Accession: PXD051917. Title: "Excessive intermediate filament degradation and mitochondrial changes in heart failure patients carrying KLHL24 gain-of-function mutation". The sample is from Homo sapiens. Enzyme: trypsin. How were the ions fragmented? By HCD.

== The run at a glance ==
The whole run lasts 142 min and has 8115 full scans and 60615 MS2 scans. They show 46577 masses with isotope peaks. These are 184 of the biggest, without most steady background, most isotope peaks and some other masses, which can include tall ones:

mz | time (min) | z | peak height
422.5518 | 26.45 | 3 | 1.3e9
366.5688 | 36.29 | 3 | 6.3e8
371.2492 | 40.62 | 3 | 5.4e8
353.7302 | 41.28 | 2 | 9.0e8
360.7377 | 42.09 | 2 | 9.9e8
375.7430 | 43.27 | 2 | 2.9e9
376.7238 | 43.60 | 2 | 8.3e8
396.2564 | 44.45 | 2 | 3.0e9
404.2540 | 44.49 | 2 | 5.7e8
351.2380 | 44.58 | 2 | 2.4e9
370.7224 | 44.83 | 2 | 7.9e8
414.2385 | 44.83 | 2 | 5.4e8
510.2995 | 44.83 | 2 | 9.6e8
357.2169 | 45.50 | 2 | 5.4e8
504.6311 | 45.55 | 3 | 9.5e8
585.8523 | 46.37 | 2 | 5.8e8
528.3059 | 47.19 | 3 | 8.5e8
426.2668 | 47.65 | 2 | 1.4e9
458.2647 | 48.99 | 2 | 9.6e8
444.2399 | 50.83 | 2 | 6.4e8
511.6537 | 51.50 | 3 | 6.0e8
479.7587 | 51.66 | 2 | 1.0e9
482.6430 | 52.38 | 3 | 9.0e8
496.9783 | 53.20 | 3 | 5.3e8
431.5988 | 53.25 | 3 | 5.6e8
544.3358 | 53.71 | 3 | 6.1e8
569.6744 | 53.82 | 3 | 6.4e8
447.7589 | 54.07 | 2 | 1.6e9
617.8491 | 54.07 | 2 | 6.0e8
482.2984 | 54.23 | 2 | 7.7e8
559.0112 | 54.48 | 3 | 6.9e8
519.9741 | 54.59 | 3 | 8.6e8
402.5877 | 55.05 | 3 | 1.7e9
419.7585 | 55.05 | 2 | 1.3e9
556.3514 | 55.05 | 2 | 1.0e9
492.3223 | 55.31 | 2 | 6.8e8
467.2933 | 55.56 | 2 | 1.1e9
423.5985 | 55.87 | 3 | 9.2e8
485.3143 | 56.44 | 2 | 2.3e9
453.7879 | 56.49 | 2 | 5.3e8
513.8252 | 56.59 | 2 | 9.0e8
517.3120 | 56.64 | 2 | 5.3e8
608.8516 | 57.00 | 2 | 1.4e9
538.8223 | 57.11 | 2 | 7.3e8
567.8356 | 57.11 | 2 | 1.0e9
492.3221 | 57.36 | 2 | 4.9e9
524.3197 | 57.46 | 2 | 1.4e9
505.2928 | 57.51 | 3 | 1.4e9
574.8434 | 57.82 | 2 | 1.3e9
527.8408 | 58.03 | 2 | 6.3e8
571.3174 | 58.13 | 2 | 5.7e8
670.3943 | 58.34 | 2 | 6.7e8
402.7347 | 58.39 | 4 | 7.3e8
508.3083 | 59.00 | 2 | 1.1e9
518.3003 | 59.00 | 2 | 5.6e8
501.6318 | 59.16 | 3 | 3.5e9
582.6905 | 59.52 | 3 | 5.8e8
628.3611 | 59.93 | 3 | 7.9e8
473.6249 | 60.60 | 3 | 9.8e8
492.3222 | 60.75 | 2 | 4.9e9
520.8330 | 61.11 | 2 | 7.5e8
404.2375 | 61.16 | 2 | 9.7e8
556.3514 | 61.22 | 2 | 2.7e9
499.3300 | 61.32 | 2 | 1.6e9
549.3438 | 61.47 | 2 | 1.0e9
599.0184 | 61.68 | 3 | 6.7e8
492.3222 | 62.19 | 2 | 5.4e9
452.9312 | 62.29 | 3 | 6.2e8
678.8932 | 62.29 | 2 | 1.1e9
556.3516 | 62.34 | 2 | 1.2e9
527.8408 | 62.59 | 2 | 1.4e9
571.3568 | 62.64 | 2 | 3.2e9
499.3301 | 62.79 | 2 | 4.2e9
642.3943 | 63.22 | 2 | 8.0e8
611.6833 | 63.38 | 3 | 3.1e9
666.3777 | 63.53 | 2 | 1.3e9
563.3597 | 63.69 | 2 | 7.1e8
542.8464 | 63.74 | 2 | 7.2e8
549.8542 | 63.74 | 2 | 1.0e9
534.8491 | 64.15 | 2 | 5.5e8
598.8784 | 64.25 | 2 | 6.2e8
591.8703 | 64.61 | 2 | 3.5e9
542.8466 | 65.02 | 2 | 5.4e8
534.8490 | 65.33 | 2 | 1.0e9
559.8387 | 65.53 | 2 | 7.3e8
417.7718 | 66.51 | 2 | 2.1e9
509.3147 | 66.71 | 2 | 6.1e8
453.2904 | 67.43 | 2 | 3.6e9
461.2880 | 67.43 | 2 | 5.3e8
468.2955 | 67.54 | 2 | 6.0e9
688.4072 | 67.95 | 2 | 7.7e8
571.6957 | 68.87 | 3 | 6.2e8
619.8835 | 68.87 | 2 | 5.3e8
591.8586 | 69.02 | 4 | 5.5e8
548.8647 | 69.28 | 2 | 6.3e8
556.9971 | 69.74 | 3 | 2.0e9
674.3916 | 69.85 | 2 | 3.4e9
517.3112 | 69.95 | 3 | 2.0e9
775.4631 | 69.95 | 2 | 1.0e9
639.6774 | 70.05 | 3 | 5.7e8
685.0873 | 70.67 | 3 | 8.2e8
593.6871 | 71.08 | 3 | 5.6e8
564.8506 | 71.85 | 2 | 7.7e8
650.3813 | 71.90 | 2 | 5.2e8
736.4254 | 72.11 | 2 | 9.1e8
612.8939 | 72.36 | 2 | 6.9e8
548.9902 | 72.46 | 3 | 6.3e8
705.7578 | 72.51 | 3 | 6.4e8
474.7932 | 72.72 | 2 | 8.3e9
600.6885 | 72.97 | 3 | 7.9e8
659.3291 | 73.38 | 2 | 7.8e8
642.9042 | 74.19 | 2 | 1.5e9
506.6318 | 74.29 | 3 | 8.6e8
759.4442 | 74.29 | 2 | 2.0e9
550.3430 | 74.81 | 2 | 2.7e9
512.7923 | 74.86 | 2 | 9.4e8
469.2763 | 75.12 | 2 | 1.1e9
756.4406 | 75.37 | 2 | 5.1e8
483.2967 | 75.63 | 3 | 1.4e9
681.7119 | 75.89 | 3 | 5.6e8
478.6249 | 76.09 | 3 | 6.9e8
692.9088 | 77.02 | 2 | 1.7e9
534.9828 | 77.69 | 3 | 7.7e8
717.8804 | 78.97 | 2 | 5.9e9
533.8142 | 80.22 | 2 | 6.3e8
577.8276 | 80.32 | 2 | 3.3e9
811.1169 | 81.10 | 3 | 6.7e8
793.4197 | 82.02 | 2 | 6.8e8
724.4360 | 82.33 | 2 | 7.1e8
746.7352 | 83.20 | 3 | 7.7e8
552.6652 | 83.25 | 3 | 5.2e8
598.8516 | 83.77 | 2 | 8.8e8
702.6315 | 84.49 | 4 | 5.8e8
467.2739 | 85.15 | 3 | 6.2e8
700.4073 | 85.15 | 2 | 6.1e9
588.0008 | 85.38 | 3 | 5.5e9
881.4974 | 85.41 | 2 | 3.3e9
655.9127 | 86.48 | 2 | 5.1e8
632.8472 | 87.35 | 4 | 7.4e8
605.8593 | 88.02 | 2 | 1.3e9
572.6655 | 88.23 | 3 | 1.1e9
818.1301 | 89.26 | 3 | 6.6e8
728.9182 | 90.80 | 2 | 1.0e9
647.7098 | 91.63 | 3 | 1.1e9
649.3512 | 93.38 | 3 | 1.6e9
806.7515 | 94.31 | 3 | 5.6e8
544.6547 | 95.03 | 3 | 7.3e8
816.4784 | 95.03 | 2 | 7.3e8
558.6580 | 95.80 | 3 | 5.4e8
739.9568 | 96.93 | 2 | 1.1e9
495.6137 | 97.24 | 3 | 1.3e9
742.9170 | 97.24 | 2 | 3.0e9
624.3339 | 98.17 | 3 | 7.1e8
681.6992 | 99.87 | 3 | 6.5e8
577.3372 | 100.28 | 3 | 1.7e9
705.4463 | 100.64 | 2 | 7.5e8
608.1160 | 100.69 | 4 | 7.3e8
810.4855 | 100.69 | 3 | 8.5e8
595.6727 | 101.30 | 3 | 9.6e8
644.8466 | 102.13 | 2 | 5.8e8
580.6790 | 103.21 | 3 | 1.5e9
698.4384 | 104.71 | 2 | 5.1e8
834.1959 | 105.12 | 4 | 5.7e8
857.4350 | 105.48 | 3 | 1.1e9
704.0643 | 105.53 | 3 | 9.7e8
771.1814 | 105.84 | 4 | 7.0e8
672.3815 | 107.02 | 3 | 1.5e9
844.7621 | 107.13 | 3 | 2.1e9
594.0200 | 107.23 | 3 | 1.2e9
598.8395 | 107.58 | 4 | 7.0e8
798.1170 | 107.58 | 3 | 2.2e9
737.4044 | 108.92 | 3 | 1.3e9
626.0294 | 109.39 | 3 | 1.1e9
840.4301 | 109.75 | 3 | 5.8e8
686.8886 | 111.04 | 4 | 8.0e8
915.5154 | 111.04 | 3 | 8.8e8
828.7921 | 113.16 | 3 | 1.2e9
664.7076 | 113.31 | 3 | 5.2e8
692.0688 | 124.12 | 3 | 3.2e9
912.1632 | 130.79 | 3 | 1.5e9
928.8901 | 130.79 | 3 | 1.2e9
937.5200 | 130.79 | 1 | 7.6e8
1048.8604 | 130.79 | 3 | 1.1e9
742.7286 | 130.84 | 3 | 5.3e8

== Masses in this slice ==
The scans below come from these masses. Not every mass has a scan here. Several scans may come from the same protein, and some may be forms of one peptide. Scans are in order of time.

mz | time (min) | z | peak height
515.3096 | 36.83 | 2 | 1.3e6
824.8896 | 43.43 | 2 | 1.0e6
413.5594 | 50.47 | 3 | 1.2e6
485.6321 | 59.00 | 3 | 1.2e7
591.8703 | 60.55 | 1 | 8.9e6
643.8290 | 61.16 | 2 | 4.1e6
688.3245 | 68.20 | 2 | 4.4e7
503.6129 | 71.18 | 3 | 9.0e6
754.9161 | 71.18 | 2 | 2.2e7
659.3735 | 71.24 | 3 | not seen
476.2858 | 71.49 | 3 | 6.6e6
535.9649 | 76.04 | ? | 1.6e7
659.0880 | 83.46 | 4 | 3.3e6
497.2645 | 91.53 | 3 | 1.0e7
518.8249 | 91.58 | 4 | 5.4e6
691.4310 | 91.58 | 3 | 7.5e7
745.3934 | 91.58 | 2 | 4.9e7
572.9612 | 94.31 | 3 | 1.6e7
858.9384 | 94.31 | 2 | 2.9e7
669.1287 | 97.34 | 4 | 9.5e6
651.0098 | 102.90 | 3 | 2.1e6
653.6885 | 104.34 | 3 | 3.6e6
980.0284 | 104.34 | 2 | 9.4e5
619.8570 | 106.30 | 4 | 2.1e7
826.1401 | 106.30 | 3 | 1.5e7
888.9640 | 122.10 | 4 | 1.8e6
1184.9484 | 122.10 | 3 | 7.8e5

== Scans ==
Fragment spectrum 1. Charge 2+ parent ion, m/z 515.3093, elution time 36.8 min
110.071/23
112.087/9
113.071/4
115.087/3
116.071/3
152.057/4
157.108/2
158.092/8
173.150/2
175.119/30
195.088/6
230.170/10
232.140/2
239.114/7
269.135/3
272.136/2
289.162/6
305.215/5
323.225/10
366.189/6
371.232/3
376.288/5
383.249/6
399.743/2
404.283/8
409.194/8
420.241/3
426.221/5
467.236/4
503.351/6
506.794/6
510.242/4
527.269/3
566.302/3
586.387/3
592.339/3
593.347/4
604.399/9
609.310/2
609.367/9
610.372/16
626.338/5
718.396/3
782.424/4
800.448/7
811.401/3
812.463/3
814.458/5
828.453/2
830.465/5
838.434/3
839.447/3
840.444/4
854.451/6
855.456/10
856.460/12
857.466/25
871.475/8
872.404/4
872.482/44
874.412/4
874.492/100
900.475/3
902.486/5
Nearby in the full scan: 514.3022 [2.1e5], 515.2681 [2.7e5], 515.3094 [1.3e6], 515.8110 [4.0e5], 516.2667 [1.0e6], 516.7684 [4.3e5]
Assignment: [+304.2071]-VVTHGGR (confidence 99%)
From: Trifunctional purine biosynthetic protein adenosine-3 (GART, P22102)
Annotation: 110.071 immonium H, 112.087 immonium R-NH3, 157.108 y1-H2O, 158.092 y1-NH3, 175.119 y1, 232.140 y2, 272.136 y3-NH3, 289.162 y3, 305.215 cleaved tag, 371.232 b4^2, 376.288 a1, 399.743 b5^2, 404.283 b1, 409.194 y4-NH3, 426.221 y4, 503.351 b2, 506.794 precursor-NH3^2, 510.242 y5-NH3, 527.269 y5, 586.387 b3-H2O, 604.399 b3, 609.310 y6-NH3, 626.338 y6

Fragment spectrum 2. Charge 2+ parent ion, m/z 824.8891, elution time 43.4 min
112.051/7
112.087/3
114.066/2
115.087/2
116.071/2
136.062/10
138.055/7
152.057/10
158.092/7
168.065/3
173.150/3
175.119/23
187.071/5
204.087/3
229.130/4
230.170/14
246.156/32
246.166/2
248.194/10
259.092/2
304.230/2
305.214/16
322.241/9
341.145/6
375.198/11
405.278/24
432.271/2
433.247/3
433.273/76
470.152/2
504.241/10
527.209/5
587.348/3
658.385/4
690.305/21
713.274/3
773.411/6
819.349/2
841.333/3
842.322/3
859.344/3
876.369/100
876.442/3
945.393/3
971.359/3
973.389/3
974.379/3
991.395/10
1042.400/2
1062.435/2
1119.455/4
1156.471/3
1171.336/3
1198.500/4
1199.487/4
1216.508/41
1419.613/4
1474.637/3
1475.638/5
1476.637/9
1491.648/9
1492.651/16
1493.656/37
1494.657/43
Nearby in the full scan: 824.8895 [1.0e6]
Assignment: [+304.2071]-QPGAN[+0.9840]GEGEEEAR (confidence 99%)
From: Rabankyrin-5 (ANKFY1, Q9P2R3)
Annotation: 112.087 immonium R-NH3, 158.092 y1-NH3, 175.119 y1, 187.071 int(AN[+0.9840]), 229.130 y2-NH3, 246.156 y2, 259.092 int(EE), 305.214 cleaved tag, 341.145 int(PGAN[+0.9840]), 375.198 y3, 405.278 a1, 433.273 b1, 504.241 y4, 527.209 int(PGAN[+0.9840]GE), 587.348 b3, 658.385 b4, 690.305 y6, 773.411 b5, 819.349 y7, 859.344 y8-NH3, 876.369 y8, 973.389 y9-H2O, 991.395 y9, 1062.435 y10, 1119.455 y11, 1198.500 y12-H2O, 1199.487 y12-NH3, 1216.508 y12

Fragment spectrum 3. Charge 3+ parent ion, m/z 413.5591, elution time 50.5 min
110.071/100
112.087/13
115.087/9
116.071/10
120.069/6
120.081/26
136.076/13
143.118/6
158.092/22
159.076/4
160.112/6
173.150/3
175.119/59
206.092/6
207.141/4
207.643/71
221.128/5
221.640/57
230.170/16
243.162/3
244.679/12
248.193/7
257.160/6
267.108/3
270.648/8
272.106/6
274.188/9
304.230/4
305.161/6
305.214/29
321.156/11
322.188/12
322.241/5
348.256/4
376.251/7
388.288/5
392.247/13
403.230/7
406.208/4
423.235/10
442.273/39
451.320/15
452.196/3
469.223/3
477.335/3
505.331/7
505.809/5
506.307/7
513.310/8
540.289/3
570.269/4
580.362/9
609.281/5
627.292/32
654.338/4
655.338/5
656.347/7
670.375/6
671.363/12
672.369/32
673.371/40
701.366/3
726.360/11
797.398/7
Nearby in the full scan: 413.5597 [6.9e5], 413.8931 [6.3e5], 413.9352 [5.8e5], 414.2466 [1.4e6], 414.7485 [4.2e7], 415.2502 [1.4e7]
Assignment: [+304.2071]-HAVGTMYR (confidence 99%)
From: Mitochondrial thiamine pyrophosphate carrier (SLC25A19, Q9HC21)
Annotation: 110.071 immonium H, 112.087 immonium R-NH3, 136.076 immonium Y, 158.092 y1-NH3, 159.076 int(GT), 175.119 y1, 221.640 b1^2, 257.160 b2^2, 305.214 cleaved tag, 321.156 y2-NH3, 442.273 b1, 452.196 y3-NH3, 469.223 y3, 513.310 b2, 570.269 y4, 609.281 y5-H2O, 627.292 y5, 726.360 y6, 797.398 y7

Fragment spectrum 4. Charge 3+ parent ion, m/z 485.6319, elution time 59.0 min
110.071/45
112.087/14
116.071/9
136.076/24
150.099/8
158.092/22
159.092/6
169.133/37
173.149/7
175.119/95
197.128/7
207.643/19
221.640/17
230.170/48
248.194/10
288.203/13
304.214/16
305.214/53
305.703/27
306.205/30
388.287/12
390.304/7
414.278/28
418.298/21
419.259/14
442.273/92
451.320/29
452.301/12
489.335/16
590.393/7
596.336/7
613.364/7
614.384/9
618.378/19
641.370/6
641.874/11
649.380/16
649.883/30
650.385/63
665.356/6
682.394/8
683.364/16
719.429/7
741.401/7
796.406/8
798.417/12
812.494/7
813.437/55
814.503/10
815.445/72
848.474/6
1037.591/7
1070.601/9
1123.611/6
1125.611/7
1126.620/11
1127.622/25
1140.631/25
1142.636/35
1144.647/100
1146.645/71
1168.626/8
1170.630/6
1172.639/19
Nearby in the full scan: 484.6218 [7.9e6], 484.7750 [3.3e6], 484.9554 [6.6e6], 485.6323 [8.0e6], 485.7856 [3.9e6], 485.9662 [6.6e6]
Assignment: [+304.2071]-LAETEK[+304.2071]R (confidence 99%)
From: Rabankyrin-5 (ANKFY1, Q9P2R3)
Annotation: 112.087 immonium R-NH3, 158.092 y1-NH3, 175.119 y1, 304.214 y2^2, 305.214 cleaved tag, 390.304 a1, 418.298 b1, 419.259 y4^2, 489.335 b2, 618.378 b3, 719.429 b4, 848.474 b5, 1037.591 y6

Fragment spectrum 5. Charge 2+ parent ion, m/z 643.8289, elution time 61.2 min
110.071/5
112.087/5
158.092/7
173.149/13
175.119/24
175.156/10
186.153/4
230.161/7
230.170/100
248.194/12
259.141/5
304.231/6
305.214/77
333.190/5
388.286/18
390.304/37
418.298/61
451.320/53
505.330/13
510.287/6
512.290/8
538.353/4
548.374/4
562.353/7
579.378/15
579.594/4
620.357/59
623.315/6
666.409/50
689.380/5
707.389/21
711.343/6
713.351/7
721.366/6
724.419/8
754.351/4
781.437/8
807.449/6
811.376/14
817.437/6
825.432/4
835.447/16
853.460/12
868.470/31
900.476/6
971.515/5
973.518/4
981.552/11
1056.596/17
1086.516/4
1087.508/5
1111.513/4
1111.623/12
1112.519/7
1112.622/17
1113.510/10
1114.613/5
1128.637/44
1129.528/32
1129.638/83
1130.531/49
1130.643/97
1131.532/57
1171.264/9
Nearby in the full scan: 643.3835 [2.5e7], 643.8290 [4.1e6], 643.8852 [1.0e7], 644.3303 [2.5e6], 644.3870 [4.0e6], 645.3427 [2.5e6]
Assignment: [+304.2071]-TC[+57.0215]GMGISTR (confidence 90%)
From: CCN family member 2 (CCN2, P29279)
Annotation: 112.087 immonium R-NH3, 158.092 y1-NH3, 175.119 y1, 259.141 y2-NH3, 305.214 cleaved tag, 623.315 b3, 721.366 y7, 754.351 b4, 811.376 b5

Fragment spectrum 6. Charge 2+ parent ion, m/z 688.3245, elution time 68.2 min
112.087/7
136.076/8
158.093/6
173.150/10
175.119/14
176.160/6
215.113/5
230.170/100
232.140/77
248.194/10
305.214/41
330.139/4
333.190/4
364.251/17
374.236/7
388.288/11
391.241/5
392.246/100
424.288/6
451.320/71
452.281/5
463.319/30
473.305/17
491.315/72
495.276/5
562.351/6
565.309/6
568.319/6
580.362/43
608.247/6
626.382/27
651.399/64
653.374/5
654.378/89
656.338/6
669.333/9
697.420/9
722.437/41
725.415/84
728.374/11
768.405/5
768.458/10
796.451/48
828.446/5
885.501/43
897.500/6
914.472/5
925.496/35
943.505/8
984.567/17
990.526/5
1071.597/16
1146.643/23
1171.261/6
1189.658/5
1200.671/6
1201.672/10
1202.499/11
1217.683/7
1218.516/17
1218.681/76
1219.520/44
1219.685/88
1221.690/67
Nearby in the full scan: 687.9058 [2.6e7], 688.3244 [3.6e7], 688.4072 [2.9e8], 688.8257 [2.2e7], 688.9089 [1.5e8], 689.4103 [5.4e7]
Assignment: [+304.2071]-FC[+57.0215]GVC[+57.0215]TDGR (confidence 90%)
From: CCN family member 2 (CCN2, P29279)
Annotation: 112.087 immonium R-NH3, 158.093 y1-NH3, 175.119 y1, 215.113 y2-NH3, 232.140 y2, 305.214 cleaved tag, 330.139 y3-NH3, 424.288 a1, 452.281 b1, 608.247 y5, 669.333 b3, 768.405 b4
Probably mixed in: [+304.2071]-SVYAAEK[+304.2071] [z=2] - 451.320 y1, 491.315 b2, 580.362 y2, 651.399 y3, 654.378 b3, 722.437 y4, 725.415 b4, 796.451 b5, 885.501 y5, 925.496 b6, 984.567 y6

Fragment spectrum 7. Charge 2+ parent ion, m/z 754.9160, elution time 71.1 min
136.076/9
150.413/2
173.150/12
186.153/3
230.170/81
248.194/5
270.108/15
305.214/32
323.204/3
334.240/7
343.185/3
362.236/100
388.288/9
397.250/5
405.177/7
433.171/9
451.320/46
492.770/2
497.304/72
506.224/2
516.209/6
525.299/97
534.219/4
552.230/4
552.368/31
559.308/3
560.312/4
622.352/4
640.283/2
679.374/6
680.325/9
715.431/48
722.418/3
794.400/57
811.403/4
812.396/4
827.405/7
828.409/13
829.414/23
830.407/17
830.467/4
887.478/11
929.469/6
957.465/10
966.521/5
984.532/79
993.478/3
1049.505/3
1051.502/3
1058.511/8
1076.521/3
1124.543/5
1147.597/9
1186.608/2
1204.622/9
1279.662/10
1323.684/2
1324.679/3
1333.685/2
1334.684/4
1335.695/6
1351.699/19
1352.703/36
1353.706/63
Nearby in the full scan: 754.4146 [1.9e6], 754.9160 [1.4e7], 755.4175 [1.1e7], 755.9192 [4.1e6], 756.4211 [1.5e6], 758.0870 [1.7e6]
Assignment: [+304.2071]-GYPGDYTK[+304.2071] (confidence 99%)
From: Trifunctional purine biosynthetic protein adenosine-3 (GART, P22102)
Annotation: 136.076 immonium Y, 270.108 int(PGD), 305.214 cleaved tag, 334.240 a1, 362.236 b1, 433.171 int(YPGD), 451.320 y1, 492.770 y6^2, 497.304 a2, 525.299 b2, 534.219 int(PGDYT), 552.368 y2, 622.352 b3, 679.374 b4, 715.431 y3, 794.400 b5, 887.478 y5, 929.469 a6, 957.465 b6, 966.521 y6-H2O, 984.532 y6, 1058.511 b7, 1147.597 y7

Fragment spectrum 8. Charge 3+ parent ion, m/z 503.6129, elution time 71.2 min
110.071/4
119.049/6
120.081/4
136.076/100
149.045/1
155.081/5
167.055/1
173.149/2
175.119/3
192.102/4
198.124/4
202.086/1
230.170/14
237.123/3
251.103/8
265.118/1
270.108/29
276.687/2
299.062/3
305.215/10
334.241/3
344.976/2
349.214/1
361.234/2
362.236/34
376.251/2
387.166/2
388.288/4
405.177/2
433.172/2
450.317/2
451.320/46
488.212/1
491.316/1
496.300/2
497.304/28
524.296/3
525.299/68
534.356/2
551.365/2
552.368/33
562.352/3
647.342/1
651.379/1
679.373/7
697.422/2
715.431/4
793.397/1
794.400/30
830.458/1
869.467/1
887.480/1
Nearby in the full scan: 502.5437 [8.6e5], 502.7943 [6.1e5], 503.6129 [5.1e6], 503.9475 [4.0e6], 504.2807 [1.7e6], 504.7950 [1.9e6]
Same neutral mass as scan 7, in a different charge state and at about the same time. Recurring here: scan 7's b1, b2, b4, b5, y1, y2, y3 and y5.
Assignment: [+304.2071]-GYPGDYTK[+304.2071] (confidence 99%)
From: Trifunctional purine biosynthetic protein adenosine-3 (GART, P22102)
Annotation: 136.076 immonium Y, 155.081 int(PG), 237.123 int(YT-CO), 265.118 int(YT), 270.108 int(PGD), 276.687 y2^2, 305.215 cleaved tag, 334.241 a1, 349.214 y3-H2O^2, 362.236 b1, 433.172 int(YPGD), 451.320 y1, 497.304 a2, 525.299 b2, 534.356 y2-H2O, 552.368 y2, 651.379 a4, 679.373 b4, 697.422 y3-H2O, 715.431 y3, 794.400 b5, 830.458 y4, 869.467 y5-H2O, 887.480 y5

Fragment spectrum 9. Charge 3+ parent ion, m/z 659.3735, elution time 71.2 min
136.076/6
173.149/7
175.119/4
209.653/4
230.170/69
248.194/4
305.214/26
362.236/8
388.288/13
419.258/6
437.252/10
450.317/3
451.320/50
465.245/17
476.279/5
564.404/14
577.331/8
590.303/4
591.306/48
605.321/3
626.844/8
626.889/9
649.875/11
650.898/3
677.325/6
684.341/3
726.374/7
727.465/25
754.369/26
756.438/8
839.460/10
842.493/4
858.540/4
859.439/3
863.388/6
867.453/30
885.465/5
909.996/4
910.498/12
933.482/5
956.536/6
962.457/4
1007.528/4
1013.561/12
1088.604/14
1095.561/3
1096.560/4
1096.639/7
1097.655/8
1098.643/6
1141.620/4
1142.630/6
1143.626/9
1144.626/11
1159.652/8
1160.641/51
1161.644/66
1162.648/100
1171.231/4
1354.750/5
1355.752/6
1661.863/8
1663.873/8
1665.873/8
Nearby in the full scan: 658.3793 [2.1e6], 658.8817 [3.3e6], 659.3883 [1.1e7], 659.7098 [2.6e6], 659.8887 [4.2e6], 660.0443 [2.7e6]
Assignment: [+304.2071]-C[+57.0215]PDGEVMK[+304.2071]K[+304.2071] (confidence 90%)
From: CCN family member 2 (CCN2, P29279)
Annotation: 305.214 cleaved tag, 437.252 a1, 451.320 y1, 465.245 b1, 677.325 b3, 756.438 y8^2, 863.388 b5, 962.457 b6

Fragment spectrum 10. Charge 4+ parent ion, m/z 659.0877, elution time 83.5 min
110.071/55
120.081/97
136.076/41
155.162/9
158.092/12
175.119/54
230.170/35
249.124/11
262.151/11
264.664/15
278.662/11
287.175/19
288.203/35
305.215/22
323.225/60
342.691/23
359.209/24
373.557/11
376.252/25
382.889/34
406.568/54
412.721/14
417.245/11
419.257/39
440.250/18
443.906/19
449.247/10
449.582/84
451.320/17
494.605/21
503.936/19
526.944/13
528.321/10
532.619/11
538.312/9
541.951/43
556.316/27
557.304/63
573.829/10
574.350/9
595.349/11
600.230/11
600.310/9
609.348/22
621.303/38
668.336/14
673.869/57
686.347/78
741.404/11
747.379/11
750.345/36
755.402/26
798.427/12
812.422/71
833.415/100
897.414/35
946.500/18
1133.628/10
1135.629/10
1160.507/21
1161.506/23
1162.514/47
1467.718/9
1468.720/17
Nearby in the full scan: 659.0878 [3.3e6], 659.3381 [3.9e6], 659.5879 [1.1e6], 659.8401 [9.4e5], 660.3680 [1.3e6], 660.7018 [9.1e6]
Assignment: unassigned

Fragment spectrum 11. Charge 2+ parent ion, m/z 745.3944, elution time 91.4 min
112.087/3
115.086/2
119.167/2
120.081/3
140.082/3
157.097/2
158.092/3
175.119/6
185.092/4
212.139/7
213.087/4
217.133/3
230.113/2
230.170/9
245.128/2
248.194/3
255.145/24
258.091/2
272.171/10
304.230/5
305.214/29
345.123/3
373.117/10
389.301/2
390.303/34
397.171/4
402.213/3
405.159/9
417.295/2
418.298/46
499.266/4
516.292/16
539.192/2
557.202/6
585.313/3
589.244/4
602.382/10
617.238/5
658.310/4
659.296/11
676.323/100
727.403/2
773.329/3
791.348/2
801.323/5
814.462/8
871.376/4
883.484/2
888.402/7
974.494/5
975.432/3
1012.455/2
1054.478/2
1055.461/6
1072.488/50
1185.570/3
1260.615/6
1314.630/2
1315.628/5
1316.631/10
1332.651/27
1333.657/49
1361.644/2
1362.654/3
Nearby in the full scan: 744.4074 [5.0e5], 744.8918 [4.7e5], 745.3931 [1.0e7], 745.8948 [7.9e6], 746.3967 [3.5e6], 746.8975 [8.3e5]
Assignment: [+304.2071]-LPSPDC[+57.0215]PFPR (confidence 99%)
From: CCN family member 2 (CCN2, P29279)
Annotation: 112.087 immonium R-NH3, 120.081 immonium F, 157.097 int(PS-CO), 158.092 y1-NH3, 175.119 y1, 185.092 int(PS), 213.087 int(PD), 217.133 int(PF-CO), 245.128 int(PF), 255.145 y2-NH3, 258.091 int(C[+57.0215]P), 272.171 y2, 305.214 cleaved tag, 373.117 int(PDC[+57.0215]), 390.303 a1, 397.171 int(PSPD), 402.213 y3-NH3, 405.159 int(C[+57.0215]PF), 418.298 b1, 499.266 y4-NH3, 516.292 y4, 557.202 int(PSPDC[+57.0215]), 602.382 b3, 617.238 int(PDC[+57.0215]PF), 659.296 y5-NH3, 676.323 y5, 791.348 y6, 814.462 b5, 871.376 y7-NH3, 888.402 y7, 974.494 b6, 975.432 y8, 1054.478 y9-H2O, 1055.461 y9-NH3, 1072.488 y9

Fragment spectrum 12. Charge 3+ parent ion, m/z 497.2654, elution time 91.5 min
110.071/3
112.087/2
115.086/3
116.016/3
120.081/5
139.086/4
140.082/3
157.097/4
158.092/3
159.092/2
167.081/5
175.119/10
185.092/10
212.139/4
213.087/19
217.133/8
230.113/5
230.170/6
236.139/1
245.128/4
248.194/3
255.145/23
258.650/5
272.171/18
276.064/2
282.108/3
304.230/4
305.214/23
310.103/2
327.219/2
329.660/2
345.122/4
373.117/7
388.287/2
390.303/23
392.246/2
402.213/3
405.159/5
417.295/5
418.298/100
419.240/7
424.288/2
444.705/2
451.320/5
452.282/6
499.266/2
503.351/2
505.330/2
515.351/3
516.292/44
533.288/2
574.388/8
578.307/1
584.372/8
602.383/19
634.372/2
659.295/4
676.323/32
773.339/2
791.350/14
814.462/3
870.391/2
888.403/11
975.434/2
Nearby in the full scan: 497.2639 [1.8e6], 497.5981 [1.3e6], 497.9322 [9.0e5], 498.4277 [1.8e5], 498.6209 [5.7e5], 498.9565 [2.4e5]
Same neutral mass as scan 11, in a different charge state and at about the same time. Recurring here: scan 11's b5, y1, y2, y4, y5, y6, y7 and y8.
Assignment: [+304.2071]-LPSPDC[+57.0215]PFPR (confidence 99%)
From: CCN family member 2 (CCN2, P29279)
Annotation: 112.087 immonium R-NH3, 120.081 immonium F, 157.097 int(PS-CO), 158.092 y1-NH3, 167.081 int(PS-H2O), 175.119 y1, 185.092 int(PS), 213.087 int(PD), 217.133 int(PF-CO), 245.128 int(PF), 255.145 y2-NH3, 258.650 y4^2, 272.171 y2, 276.064 int(DC[+57.0215]), 305.214 cleaved tag, 373.117 int(PDC[+57.0215]), 390.303 a1, 402.213 y3-NH3, 405.159 int(C[+57.0215]PF), 418.298 b1, 419.240 y3, 444.705 y7^2, 499.266 y4-NH3, 515.351 b2, 516.292 y4, 574.388 a3, 584.372 b3-H2O, 602.383 b3, 659.295 y5-NH3, 676.323 y5, 773.339 y6-H2O, 791.350 y6, 814.462 b5, 870.391 y7-H2O, 888.403 y7, 975.434 y8

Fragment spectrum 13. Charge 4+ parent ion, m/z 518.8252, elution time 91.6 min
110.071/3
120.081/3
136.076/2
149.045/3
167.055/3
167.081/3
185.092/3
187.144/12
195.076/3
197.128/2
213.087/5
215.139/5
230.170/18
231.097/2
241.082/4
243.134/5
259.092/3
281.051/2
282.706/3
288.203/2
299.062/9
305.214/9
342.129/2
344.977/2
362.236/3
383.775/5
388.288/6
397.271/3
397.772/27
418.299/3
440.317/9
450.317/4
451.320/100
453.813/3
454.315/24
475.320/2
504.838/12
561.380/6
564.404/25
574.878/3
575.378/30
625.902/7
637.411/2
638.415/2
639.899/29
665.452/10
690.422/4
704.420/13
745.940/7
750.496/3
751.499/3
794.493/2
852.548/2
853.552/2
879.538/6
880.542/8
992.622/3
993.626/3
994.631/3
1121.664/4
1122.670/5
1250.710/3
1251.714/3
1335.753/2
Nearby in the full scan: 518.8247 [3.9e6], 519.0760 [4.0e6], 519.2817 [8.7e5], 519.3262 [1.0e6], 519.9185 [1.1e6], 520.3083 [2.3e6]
Assignment: [+304.2071]-GK[+304.2071]IELEETIK[+304.2071] (confidence 99%)
From: NADH dehydrogenase [ubiquinone] 1 alpha subcomplex subunit 6 (NDUFA6, P56556)
Annotation: 187.144 int(TI-CO), 197.128 int(TI-H2O), 213.087 int(ET-H2O), 215.139 int(TI), 231.097 int(ET), 241.082 int(EE-H2O), 243.134 int(IE), 259.092 int(EE), 282.706 y2^2, 305.214 cleaved tag, 362.236 b1, 397.772 b2^2, 451.320 y1, 454.315 b3^2, 564.404 y2, 575.378 b5^2, 639.899 b6^2, 665.452 y3, 704.420 b7^2, 745.940 b8-H2O^2, 794.493 y4

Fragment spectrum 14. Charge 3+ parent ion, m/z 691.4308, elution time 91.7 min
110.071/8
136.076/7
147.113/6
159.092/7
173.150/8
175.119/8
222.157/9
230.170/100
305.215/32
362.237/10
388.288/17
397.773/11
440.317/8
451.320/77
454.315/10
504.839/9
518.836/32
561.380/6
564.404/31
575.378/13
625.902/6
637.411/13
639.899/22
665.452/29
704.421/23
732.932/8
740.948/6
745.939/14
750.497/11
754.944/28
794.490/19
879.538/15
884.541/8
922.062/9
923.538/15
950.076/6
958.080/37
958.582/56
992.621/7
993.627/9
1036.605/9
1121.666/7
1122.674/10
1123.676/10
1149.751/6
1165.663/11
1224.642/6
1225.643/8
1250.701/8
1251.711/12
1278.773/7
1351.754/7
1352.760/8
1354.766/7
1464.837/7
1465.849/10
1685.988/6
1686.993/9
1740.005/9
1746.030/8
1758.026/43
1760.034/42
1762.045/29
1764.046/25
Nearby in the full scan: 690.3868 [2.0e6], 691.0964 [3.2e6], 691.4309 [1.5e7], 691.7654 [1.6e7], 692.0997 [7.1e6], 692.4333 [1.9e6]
Same neutral mass as scan 13, in a different charge state and at about the same time. Shared peaks include that scan's b3^2, b5^2, b6^2, b7^2, y1, y2, y3 and y4.
Assignment: [+304.2071]-GK[+304.2071]IELEETIK[+304.2071] (confidence 99%)
From: NADH dehydrogenase [ubiquinone] 1 alpha subcomplex subunit 6 (NDUFA6, P56556)
Annotation: 305.215 cleaved tag, 362.237 b1, 397.773 b2^2, 451.320 y1, 454.315 b3^2, 518.836 b4^2, 564.404 y2, 575.378 b5^2, 639.899 b6^2, 665.452 y3, 704.421 b7^2, 745.939 b8-H2O^2, 754.944 b8^2, 794.490 y4, 923.538 y5, 1149.751 b5, 1165.663 y7

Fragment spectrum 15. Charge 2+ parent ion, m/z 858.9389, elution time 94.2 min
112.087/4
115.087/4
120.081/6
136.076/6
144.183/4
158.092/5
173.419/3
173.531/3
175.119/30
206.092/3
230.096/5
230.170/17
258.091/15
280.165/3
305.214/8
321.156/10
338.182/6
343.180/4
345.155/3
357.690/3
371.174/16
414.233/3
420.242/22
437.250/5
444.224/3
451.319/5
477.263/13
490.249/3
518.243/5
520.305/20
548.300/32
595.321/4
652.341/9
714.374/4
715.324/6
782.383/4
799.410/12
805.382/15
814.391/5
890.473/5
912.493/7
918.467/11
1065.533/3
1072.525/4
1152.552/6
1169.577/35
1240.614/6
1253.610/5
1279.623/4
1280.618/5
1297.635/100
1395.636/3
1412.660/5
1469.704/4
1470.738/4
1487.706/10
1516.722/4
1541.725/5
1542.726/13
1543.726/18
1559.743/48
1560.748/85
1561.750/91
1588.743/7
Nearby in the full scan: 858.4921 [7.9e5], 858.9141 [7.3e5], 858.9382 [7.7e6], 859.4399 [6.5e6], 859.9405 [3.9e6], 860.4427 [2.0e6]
Assignment: [+304.2071]-DGAPC[+57.0215]IFGGTVYR (confidence 99%)
From: CCN family member 2 (CCN2, P29279)
Annotation: 112.087 immonium R-NH3, 120.081 immonium F, 136.076 immonium Y, 158.092 y1-NH3, 175.119 y1, 230.096 int(PC[+57.0215]-CO), 258.091 int(PC[+57.0215]), 305.214 cleaved tag, 321.156 y2-NH3, 338.182 y2, 371.174 int(PC[+57.0215]I), 420.242 b1, 437.250 y3, 477.263 b2, 518.243 int(PC[+57.0215]IF), 520.305 a3, 548.300 b3, 595.321 y5, 652.341 y6, 782.383 y7-NH3, 799.410 y7, 805.382 b5, 890.473 a6, 912.493 y8, 918.467 b6, 1065.533 b7, 1072.525 y9, 1152.552 y10-NH3, 1169.577 y10, 1240.614 y11, 1279.623 y12-H2O, 1280.618 b10, 1297.635 y12

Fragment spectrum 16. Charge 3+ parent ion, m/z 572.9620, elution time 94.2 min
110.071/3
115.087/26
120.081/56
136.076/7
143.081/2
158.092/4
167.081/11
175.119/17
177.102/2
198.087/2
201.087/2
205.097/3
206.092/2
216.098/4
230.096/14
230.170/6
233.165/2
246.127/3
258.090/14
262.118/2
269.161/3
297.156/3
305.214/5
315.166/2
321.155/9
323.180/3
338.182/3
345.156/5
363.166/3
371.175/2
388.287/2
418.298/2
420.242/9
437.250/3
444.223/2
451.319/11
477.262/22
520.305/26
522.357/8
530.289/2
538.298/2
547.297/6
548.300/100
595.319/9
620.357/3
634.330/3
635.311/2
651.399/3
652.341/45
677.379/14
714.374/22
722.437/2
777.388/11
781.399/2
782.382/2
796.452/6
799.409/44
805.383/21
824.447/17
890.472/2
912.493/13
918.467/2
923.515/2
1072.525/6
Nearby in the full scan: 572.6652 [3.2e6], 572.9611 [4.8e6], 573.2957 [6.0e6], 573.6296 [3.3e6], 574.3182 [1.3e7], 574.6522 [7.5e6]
Same neutral mass as scan 15, at another charge and at about the same time. Shared peaks include scan 15's y1, y2, y3, y5, y6, y7, y8 and y9.
Assignment: [+304.2071]-DGAPC[+57.0215]IFGGTVYR (confidence 99%)
From: CCN family member 2 (CCN2, P29279)
Annotation: 120.081 immonium F, 136.076 immonium Y, 158.092 y1-NH3, 175.119 y1, 177.102 int(FG-CO), 198.087 int(GGT-H2O), 205.097 int(FG), 216.098 int(GGT), 230.096 int(PC[+57.0215]-CO), 258.090 int(PC[+57.0215]), 262.118 int(FGG), 305.214 cleaved tag, 315.166 int(GGTV), 321.155 y2-NH3, 338.182 y2, 363.166 int(FGGT), 371.175 int(PC[+57.0215]I), 420.242 b1, 437.250 y3, 477.262 b2, 520.305 a3, 530.289 b3-H2O, 538.298 y4, 548.300 b3, 595.319 y5, 634.330 y6-H2O, 635.311 y6-NH3, 652.341 y6, 777.388 a5, 781.399 y7-H2O, 782.382 y7-NH3, 799.409 y7, 805.383 b5, 890.472 a6, 912.493 y8, 918.467 b6, 1072.525 y9

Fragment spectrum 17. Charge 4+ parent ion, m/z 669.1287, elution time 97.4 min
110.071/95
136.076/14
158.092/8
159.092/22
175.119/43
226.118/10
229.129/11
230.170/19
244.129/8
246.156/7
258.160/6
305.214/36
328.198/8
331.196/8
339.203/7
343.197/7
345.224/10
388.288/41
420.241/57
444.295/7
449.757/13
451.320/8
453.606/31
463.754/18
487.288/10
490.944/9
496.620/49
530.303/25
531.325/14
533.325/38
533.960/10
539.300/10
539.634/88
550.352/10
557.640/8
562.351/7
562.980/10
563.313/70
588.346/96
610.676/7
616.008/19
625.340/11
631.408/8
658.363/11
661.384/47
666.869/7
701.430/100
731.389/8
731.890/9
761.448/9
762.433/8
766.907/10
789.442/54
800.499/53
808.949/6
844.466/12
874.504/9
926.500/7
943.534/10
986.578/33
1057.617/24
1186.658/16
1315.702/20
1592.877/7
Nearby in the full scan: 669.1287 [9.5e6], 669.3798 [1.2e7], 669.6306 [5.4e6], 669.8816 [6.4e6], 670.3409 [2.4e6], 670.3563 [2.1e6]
Assignment: [+304.2071]-DIQQHK[+304.2071]EEAWVIGSVVAR (confidence 99%)
From: Trifunctional purine biosynthetic protein adenosine-3 (GART, P22102)
Annotation: 110.071 immonium H, 158.092 y1-NH3, 159.092 immonium W, 175.119 y1, 226.118 int(GSV-H2O), 229.129 y2-NH3, 244.129 int(GSV), 246.156 y2, 305.214 cleaved tag, 328.198 y3-NH3, 343.197 int(GSVV), 345.224 y3, 420.241 b1, 444.295 y4, 453.606 b6^3, 463.754 b5^2, 496.620 b7^3, 531.325 y5, 533.325 b2, 539.634 b8^3, 562.351 int(K[+304.2071]E), 563.313 b9^3, 588.346 y6, 625.340 b10^3, 661.384 b3, 701.430 y7, 761.448 a4, 762.433 int(K[+304.2071]EEA), 789.442 b4, 800.499 y8, 808.949 b8^2, 844.466 b9^2, 874.504 y13^2, 926.500 b5, 986.578 y9, 1057.617 y10, 1186.658 y11, 1315.702 y12

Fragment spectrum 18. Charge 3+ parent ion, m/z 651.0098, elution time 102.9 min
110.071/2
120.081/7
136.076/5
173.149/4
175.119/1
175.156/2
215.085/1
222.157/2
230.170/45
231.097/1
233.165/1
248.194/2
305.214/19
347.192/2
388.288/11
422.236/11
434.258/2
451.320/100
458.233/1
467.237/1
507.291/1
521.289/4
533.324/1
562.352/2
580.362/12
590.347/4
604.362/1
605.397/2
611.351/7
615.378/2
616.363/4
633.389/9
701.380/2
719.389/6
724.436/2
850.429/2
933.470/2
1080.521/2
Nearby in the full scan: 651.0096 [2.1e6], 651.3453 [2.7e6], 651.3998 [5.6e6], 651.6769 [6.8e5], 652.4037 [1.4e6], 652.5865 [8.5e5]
Assignment: [+304.2071]-ESPTMTEFLC[+57.0215]K[+304.2071] (confidence 99%)
From: 1-acyl-sn-glycerol-3-phosphate acyltransferase epsilon (AGPAT5, Q9NUQ2)
Annotation: 120.081 immonium F, 231.097 int(TE), 305.214 cleaved tag, 434.258 b1, 451.320 y1, 521.289 b2, 590.347 a3, 611.351 y2, 701.380 b4-H2O, 719.389 b4, 724.436 y3, 850.429 b5, 933.470 b6-H2O, 1080.521 b7

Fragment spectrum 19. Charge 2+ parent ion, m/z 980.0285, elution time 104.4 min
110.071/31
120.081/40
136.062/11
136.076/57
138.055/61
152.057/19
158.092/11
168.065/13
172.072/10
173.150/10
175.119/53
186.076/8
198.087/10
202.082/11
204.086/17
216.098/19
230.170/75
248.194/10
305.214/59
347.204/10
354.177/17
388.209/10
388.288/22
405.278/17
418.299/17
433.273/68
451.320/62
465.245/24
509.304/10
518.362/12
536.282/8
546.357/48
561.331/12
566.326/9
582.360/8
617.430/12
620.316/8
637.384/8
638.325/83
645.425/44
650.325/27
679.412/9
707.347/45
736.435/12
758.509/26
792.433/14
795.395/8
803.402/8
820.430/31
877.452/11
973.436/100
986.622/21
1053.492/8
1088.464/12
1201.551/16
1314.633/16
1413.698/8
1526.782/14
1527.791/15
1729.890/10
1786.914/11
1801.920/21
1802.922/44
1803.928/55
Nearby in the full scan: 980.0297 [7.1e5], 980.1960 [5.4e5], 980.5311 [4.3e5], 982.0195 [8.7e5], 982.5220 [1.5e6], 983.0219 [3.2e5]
Assignment: [+304.2071]-QLVLIDYGDQYTAR (confidence 99%)
From: Nucleoside diphosphate kinase homolog 7 (NME7, Q9Y5B8)
Annotation: 136.076 immonium Y, 158.092 y1-NH3, 175.119 y1, 305.214 cleaved tag, 347.204 y3, 405.278 a1, 433.273 b1, 518.362 a2, 546.357 b2, 617.430 a3, 620.316 y5-H2O, 638.325 y5, 645.425 b3, 707.347 y12^2, 758.509 b4, 973.436 y8, 986.622 b6, 1088.464 y9, 1201.551 y10, 1314.633 y11, 1413.698 y12, 1526.782 y13, 1527.791 y13 M+1

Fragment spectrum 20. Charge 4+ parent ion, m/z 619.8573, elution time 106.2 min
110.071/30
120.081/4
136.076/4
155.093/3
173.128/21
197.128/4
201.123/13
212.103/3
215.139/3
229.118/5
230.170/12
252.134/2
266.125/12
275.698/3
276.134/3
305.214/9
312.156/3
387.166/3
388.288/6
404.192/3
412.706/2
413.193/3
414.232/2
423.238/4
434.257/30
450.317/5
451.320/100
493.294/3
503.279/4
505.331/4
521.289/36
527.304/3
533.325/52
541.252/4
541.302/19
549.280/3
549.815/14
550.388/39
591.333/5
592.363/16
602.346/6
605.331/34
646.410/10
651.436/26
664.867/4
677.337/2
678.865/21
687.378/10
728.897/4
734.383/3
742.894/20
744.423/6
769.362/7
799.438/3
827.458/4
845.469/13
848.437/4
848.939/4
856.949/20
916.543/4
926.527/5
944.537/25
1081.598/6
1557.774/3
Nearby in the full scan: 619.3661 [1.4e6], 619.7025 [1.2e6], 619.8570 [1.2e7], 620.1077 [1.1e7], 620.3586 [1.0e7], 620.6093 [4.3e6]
Assignment: [+304.2071]-EVPNTVHQFQLDITVK[+304.2071] (confidence 99%)
From: NADH dehydrogenase [ubiquinone] 1 alpha subcomplex subunit 6 (NDUFA6, P56556)
Annotation: 110.071 immonium H, 120.081 immonium F, 173.128 int(TV-CO), 197.128 int(VP), 201.123 int(TV), 212.103 int(PN), 215.139 int(IT), 229.118 int(LD), 266.125 int(HQ), 275.698 y2^2, 276.134 int(QF), 305.214 cleaved tag, 404.192 int(QFQ), 413.193 int(HQF), 434.257 b1, 451.320 y1, 505.331 a2, 533.325 b2, 541.252 int(HQFQ), 541.302 b7^2, 549.280 int(PNTVH), 550.388 y2, 605.331 b8^2, 651.436 y3, 677.337 int(PNTVHQ), 678.865 b9^2, 734.383 b10-NH3^2, 742.894 b10^2, 744.423 b4, 799.438 b11^2, 827.458 b5-H2O, 845.469 b5, 848.437 b12-NH3^2, 848.939 b12-NH3^2 M+1, 856.949 b12^2, 916.543 a6, 926.527 b6-H2O, 944.537 b6, 1081.598 b7

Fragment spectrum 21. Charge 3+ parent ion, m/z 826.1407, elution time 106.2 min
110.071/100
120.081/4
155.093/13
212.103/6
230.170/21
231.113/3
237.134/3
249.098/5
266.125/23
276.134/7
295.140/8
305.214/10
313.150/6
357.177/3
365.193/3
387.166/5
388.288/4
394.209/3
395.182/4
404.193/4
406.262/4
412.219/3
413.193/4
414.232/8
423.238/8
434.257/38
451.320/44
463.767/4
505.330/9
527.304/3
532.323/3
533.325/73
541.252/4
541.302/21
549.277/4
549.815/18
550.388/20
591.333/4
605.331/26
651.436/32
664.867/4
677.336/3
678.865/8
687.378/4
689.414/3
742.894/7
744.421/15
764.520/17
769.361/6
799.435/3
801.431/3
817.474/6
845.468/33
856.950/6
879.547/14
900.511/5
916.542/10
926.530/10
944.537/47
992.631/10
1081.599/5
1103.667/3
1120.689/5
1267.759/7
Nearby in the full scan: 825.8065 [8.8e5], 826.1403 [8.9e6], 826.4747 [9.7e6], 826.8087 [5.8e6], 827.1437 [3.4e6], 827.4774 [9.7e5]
Same neutral mass as scan 20, at another charge and at about the same time. The peaks in common include that scan's b8^2, b9^2, b10^2, b11^2, b12^2, y1, y2 and y3.
Assignment: [+304.2071]-EVPNTVHQFQLDITVK[+304.2071] (confidence 99%)
From: NADH dehydrogenase [ubiquinone] 1 alpha subcomplex subunit 6 (NDUFA6, P56556)
Annotation: 110.071 immonium H, 120.081 immonium F, 212.103 int(PN), 237.134 int(VH), 266.125 int(HQ), 276.134 int(QF), 295.140 int(PNT-H2O), 305.214 cleaved tag, 313.150 int(PNT), 357.177 int(QLD), 365.193 int(VHQ), 404.193 int(QFQ), 406.262 a1, 412.219 int(VPNT), 413.193 int(HQF), 434.257 b1, 451.320 y1, 505.330 a2, 533.325 b2, 541.252 int(HQFQ), 541.302 b7^2, 549.277 int(PNTVH), 550.388 y2, 605.331 b8^2, 651.436 y3, 677.336 int(PNTVHQ), 678.865 b9^2, 742.894 b10^2, 744.421 b4, 764.520 y4, 799.435 b11^2, 817.474 a5, 845.468 b5, 856.950 b12^2, 879.547 y5, 916.542 a6, 926.530 b6-H2O, 944.537 b6, 992.631 y6, 1081.599 b7, 1103.667 y7-NH3, 1120.689 y7, 1267.759 y8

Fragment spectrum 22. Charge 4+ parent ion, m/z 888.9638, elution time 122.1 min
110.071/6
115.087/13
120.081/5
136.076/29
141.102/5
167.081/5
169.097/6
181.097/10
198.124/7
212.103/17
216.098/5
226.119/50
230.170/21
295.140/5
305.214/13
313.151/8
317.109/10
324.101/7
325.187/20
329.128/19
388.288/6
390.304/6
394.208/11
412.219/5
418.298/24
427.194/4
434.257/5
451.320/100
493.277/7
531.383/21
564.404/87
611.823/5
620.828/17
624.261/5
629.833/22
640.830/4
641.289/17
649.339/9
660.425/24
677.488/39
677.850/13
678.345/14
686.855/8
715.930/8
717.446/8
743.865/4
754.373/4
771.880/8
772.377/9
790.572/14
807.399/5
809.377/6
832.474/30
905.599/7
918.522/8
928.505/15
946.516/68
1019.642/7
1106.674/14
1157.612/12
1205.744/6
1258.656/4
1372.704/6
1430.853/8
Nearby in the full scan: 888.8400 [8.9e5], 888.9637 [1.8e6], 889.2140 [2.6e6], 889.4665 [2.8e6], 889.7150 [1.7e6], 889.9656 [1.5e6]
Assignment: [+304.2071]-LLEGDGGPNTGGMGAYC[+57.0215]PAPQVSNDLLLK[+304.2071] (confidence 99%)
From: Trifunctional purine biosynthetic protein adenosine-3 (GART, P22102)
Annotation: 136.076 immonium Y, 141.102 int(PA-CO), 169.097 int(PA), 198.124 int(PQ-CO), 212.103 int(PN), 216.098 int(NT), 226.119 int(PQ), 295.140 int(PNT-H2O), 305.214 cleaved tag, 313.151 int(PNT), 317.109 int(SND), 324.101 int(YC[+57.0215]), 325.187 int(PQV), 329.128 int(C[+57.0215]PA), 390.304 a1, 394.208 int(PAPQ), 412.219 int(PQVS), 418.298 b1, 427.194 int(PNTGG), 451.320 y1, 493.277 int(PAPQV), 531.383 b2, 564.404 y2, 641.289 int(PQVSND), 660.425 b3, 677.488 y3, 715.930 y10^2, 717.446 b4, 790.572 y4, 832.474 b5, 905.599 y5, 918.522 a7, 928.505 b7-H2O, 946.516 b7, 1019.642 y6, 1106.674 y7, 1157.612 b9, 1205.744 y8, 1258.656 b10, 1372.704 b12, 1430.853 y10

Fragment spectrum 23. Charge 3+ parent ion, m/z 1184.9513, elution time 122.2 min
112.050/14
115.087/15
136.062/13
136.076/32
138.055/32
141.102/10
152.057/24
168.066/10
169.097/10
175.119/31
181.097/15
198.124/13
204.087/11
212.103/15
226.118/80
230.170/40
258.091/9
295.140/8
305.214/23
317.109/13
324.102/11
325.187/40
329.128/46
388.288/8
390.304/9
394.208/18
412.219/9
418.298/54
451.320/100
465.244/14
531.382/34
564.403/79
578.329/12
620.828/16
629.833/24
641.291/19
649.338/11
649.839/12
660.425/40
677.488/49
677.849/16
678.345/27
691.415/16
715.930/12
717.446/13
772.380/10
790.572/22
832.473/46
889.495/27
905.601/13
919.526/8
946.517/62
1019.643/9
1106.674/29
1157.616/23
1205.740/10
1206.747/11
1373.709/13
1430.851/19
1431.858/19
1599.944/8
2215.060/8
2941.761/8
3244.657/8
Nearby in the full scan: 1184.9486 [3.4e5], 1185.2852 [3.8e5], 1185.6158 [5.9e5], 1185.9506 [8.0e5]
Same neutral mass as scan 22, in a different charge state and at about the same time. Recurring here: that scan's y3, y4, y5, y6, y7, y8, y10 and y10^2.
Assignment: [+304.2071]-LLEGDGGPNTGGMGAYC[+57.0215]PAPQVSNDLLLK[+304.2071] (confidence 99%)
From: Trifunctional purine biosynthetic protein adenosine-3 (GART, P22102)
Annotation: 136.076 immonium Y, 141.102 int(PA-CO), 169.097 int(PA), 198.124 int(PQ-CO), 212.103 int(PN), 226.118 int(PQ), 258.091 int(C[+57.0215]P), 305.214 cleaved tag, 317.109 int(SND), 324.102 int(YC[+57.0215]), 325.187 int(PQV), 329.128 int(C[+57.0215]PA), 390.304 a1, 394.208 int(PAPQ), 412.219 int(PQVS), 418.298 b1, 451.320 y1, 531.382 b2, 564.403 y2, 641.291 int(PQVSND), 660.425 b3, 677.488 y3, 715.930 y10^2, 717.446 b4, 790.572 y4, 832.473 b5, 889.495 b6, 905.601 y5, 946.517 b7, 1019.643 y6, 1106.674 y7, 1157.616 b9, 1205.740 y8, 1206.747 y8 M+1, 1430.851 y10, 1431.858 y10 M+1

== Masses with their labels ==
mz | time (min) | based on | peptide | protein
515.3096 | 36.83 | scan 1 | [+304.2071]-VVTHGGR | GART
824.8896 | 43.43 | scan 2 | [+304.2071]-QPGAN[+0.9840]GEGEEEAR | ANKFY1
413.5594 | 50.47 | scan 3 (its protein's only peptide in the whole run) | [+304.2071]-HAVGTMYR | SLC25A19 (rests on one peptide)
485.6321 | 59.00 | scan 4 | [+304.2071]-LAETEK[+304.2071]R | ANKFY1
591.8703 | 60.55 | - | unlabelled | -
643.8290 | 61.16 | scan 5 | [+304.2071]-TC[+57.0215]GMGISTR | CCN2
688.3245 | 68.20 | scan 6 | [+304.2071]-FC[+57.0215]GVC[+57.0215]TDGR | CCN2
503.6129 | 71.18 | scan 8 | [+304.2071]-GYPGDYTK[+304.2071] | GART
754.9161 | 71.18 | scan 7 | [+304.2071]-GYPGDYTK[+304.2071] | GART
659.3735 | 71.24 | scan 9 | [+304.2071]-C[+57.0215]PDGEVMK[+304.2071]K[+304.2071] | CCN2
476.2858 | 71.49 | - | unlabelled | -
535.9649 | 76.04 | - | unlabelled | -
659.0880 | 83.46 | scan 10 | unlabelled | -
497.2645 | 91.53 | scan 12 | [+304.2071]-LPSPDC[+57.0215]PFPR | CCN2
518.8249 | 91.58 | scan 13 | [+304.2071]-GK[+304.2071]IELEETIK[+304.2071] | NDUFA6
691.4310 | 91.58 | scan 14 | [+304.2071]-GK[+304.2071]IELEETIK[+304.2071] | NDUFA6
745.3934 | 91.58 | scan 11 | [+304.2071]-LPSPDC[+57.0215]PFPR | CCN2
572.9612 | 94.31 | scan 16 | [+304.2071]-DGAPC[+57.0215]IFGGTVYR | CCN2
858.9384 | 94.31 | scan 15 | [+304.2071]-DGAPC[+57.0215]IFGGTVYR | CCN2
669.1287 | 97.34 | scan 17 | [+304.2071]-DIQQHK[+304.2071]EEAWVIGSVVAR | GART
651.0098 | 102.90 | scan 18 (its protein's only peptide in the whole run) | [+304.2071]-ESPTMTEFLC[+57.0215]K[+304.2071] | AGPAT5 (rests on one peptide)
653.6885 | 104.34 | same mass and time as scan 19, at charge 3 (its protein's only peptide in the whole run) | [+304.2071]-QLVLIDYGDQYTAR | NME7 (rests on one peptide)
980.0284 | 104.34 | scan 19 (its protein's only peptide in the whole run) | [+304.2071]-QLVLIDYGDQYTAR | NME7 (rests on one peptide)
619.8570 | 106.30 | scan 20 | [+304.2071]-EVPNTVHQFQLDITVK[+304.2071] | NDUFA6
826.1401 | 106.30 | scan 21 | [+304.2071]-EVPNTVHQFQLDITVK[+304.2071] | NDUFA6
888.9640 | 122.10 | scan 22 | [+304.2071]-LLEGDGGPNTGGMGAYC[+57.0215]PAPQVSNDLLLK[+304.2071] | GART
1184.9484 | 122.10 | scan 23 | [+304.2071]-LLEGDGGPNTGGMGAYC[+57.0215]PAPQVSNDLLLK[+304.2071] | GART

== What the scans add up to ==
- Scans 1, 7, 8, 17, 22 and 23: 4 peptides of Trifunctional purine biosynthetic protein adenosine-3 (GART, P22102). These scans cover residues 221-249, 343-350, 379-385 and 752-769 of its 1010 residues.
- Scans 2 and 4: 2 peptides of Rabankyrin-5 (ANKFY1, Q9P2R3). These scans cover residues 27-33 and 756-768 of its 1169 residues.
- Scans 5, 6, 9, 11, 12, 15 and 16: 5 peptides of CCN family member 2 (CCN2, P29279). These scans cover residues 99-111, 143-152, 212-220, 283-291 and 307-315 of its 349 residues.
- Scans 13, 14, 20 and 21: 2 peptides of NADH dehydrogenase [ubiquinone] 1 alpha subcomplex subunit 6 (NDUFA6, P56556). These scans cover residues 42-57 and 86-95 of its 128 residues.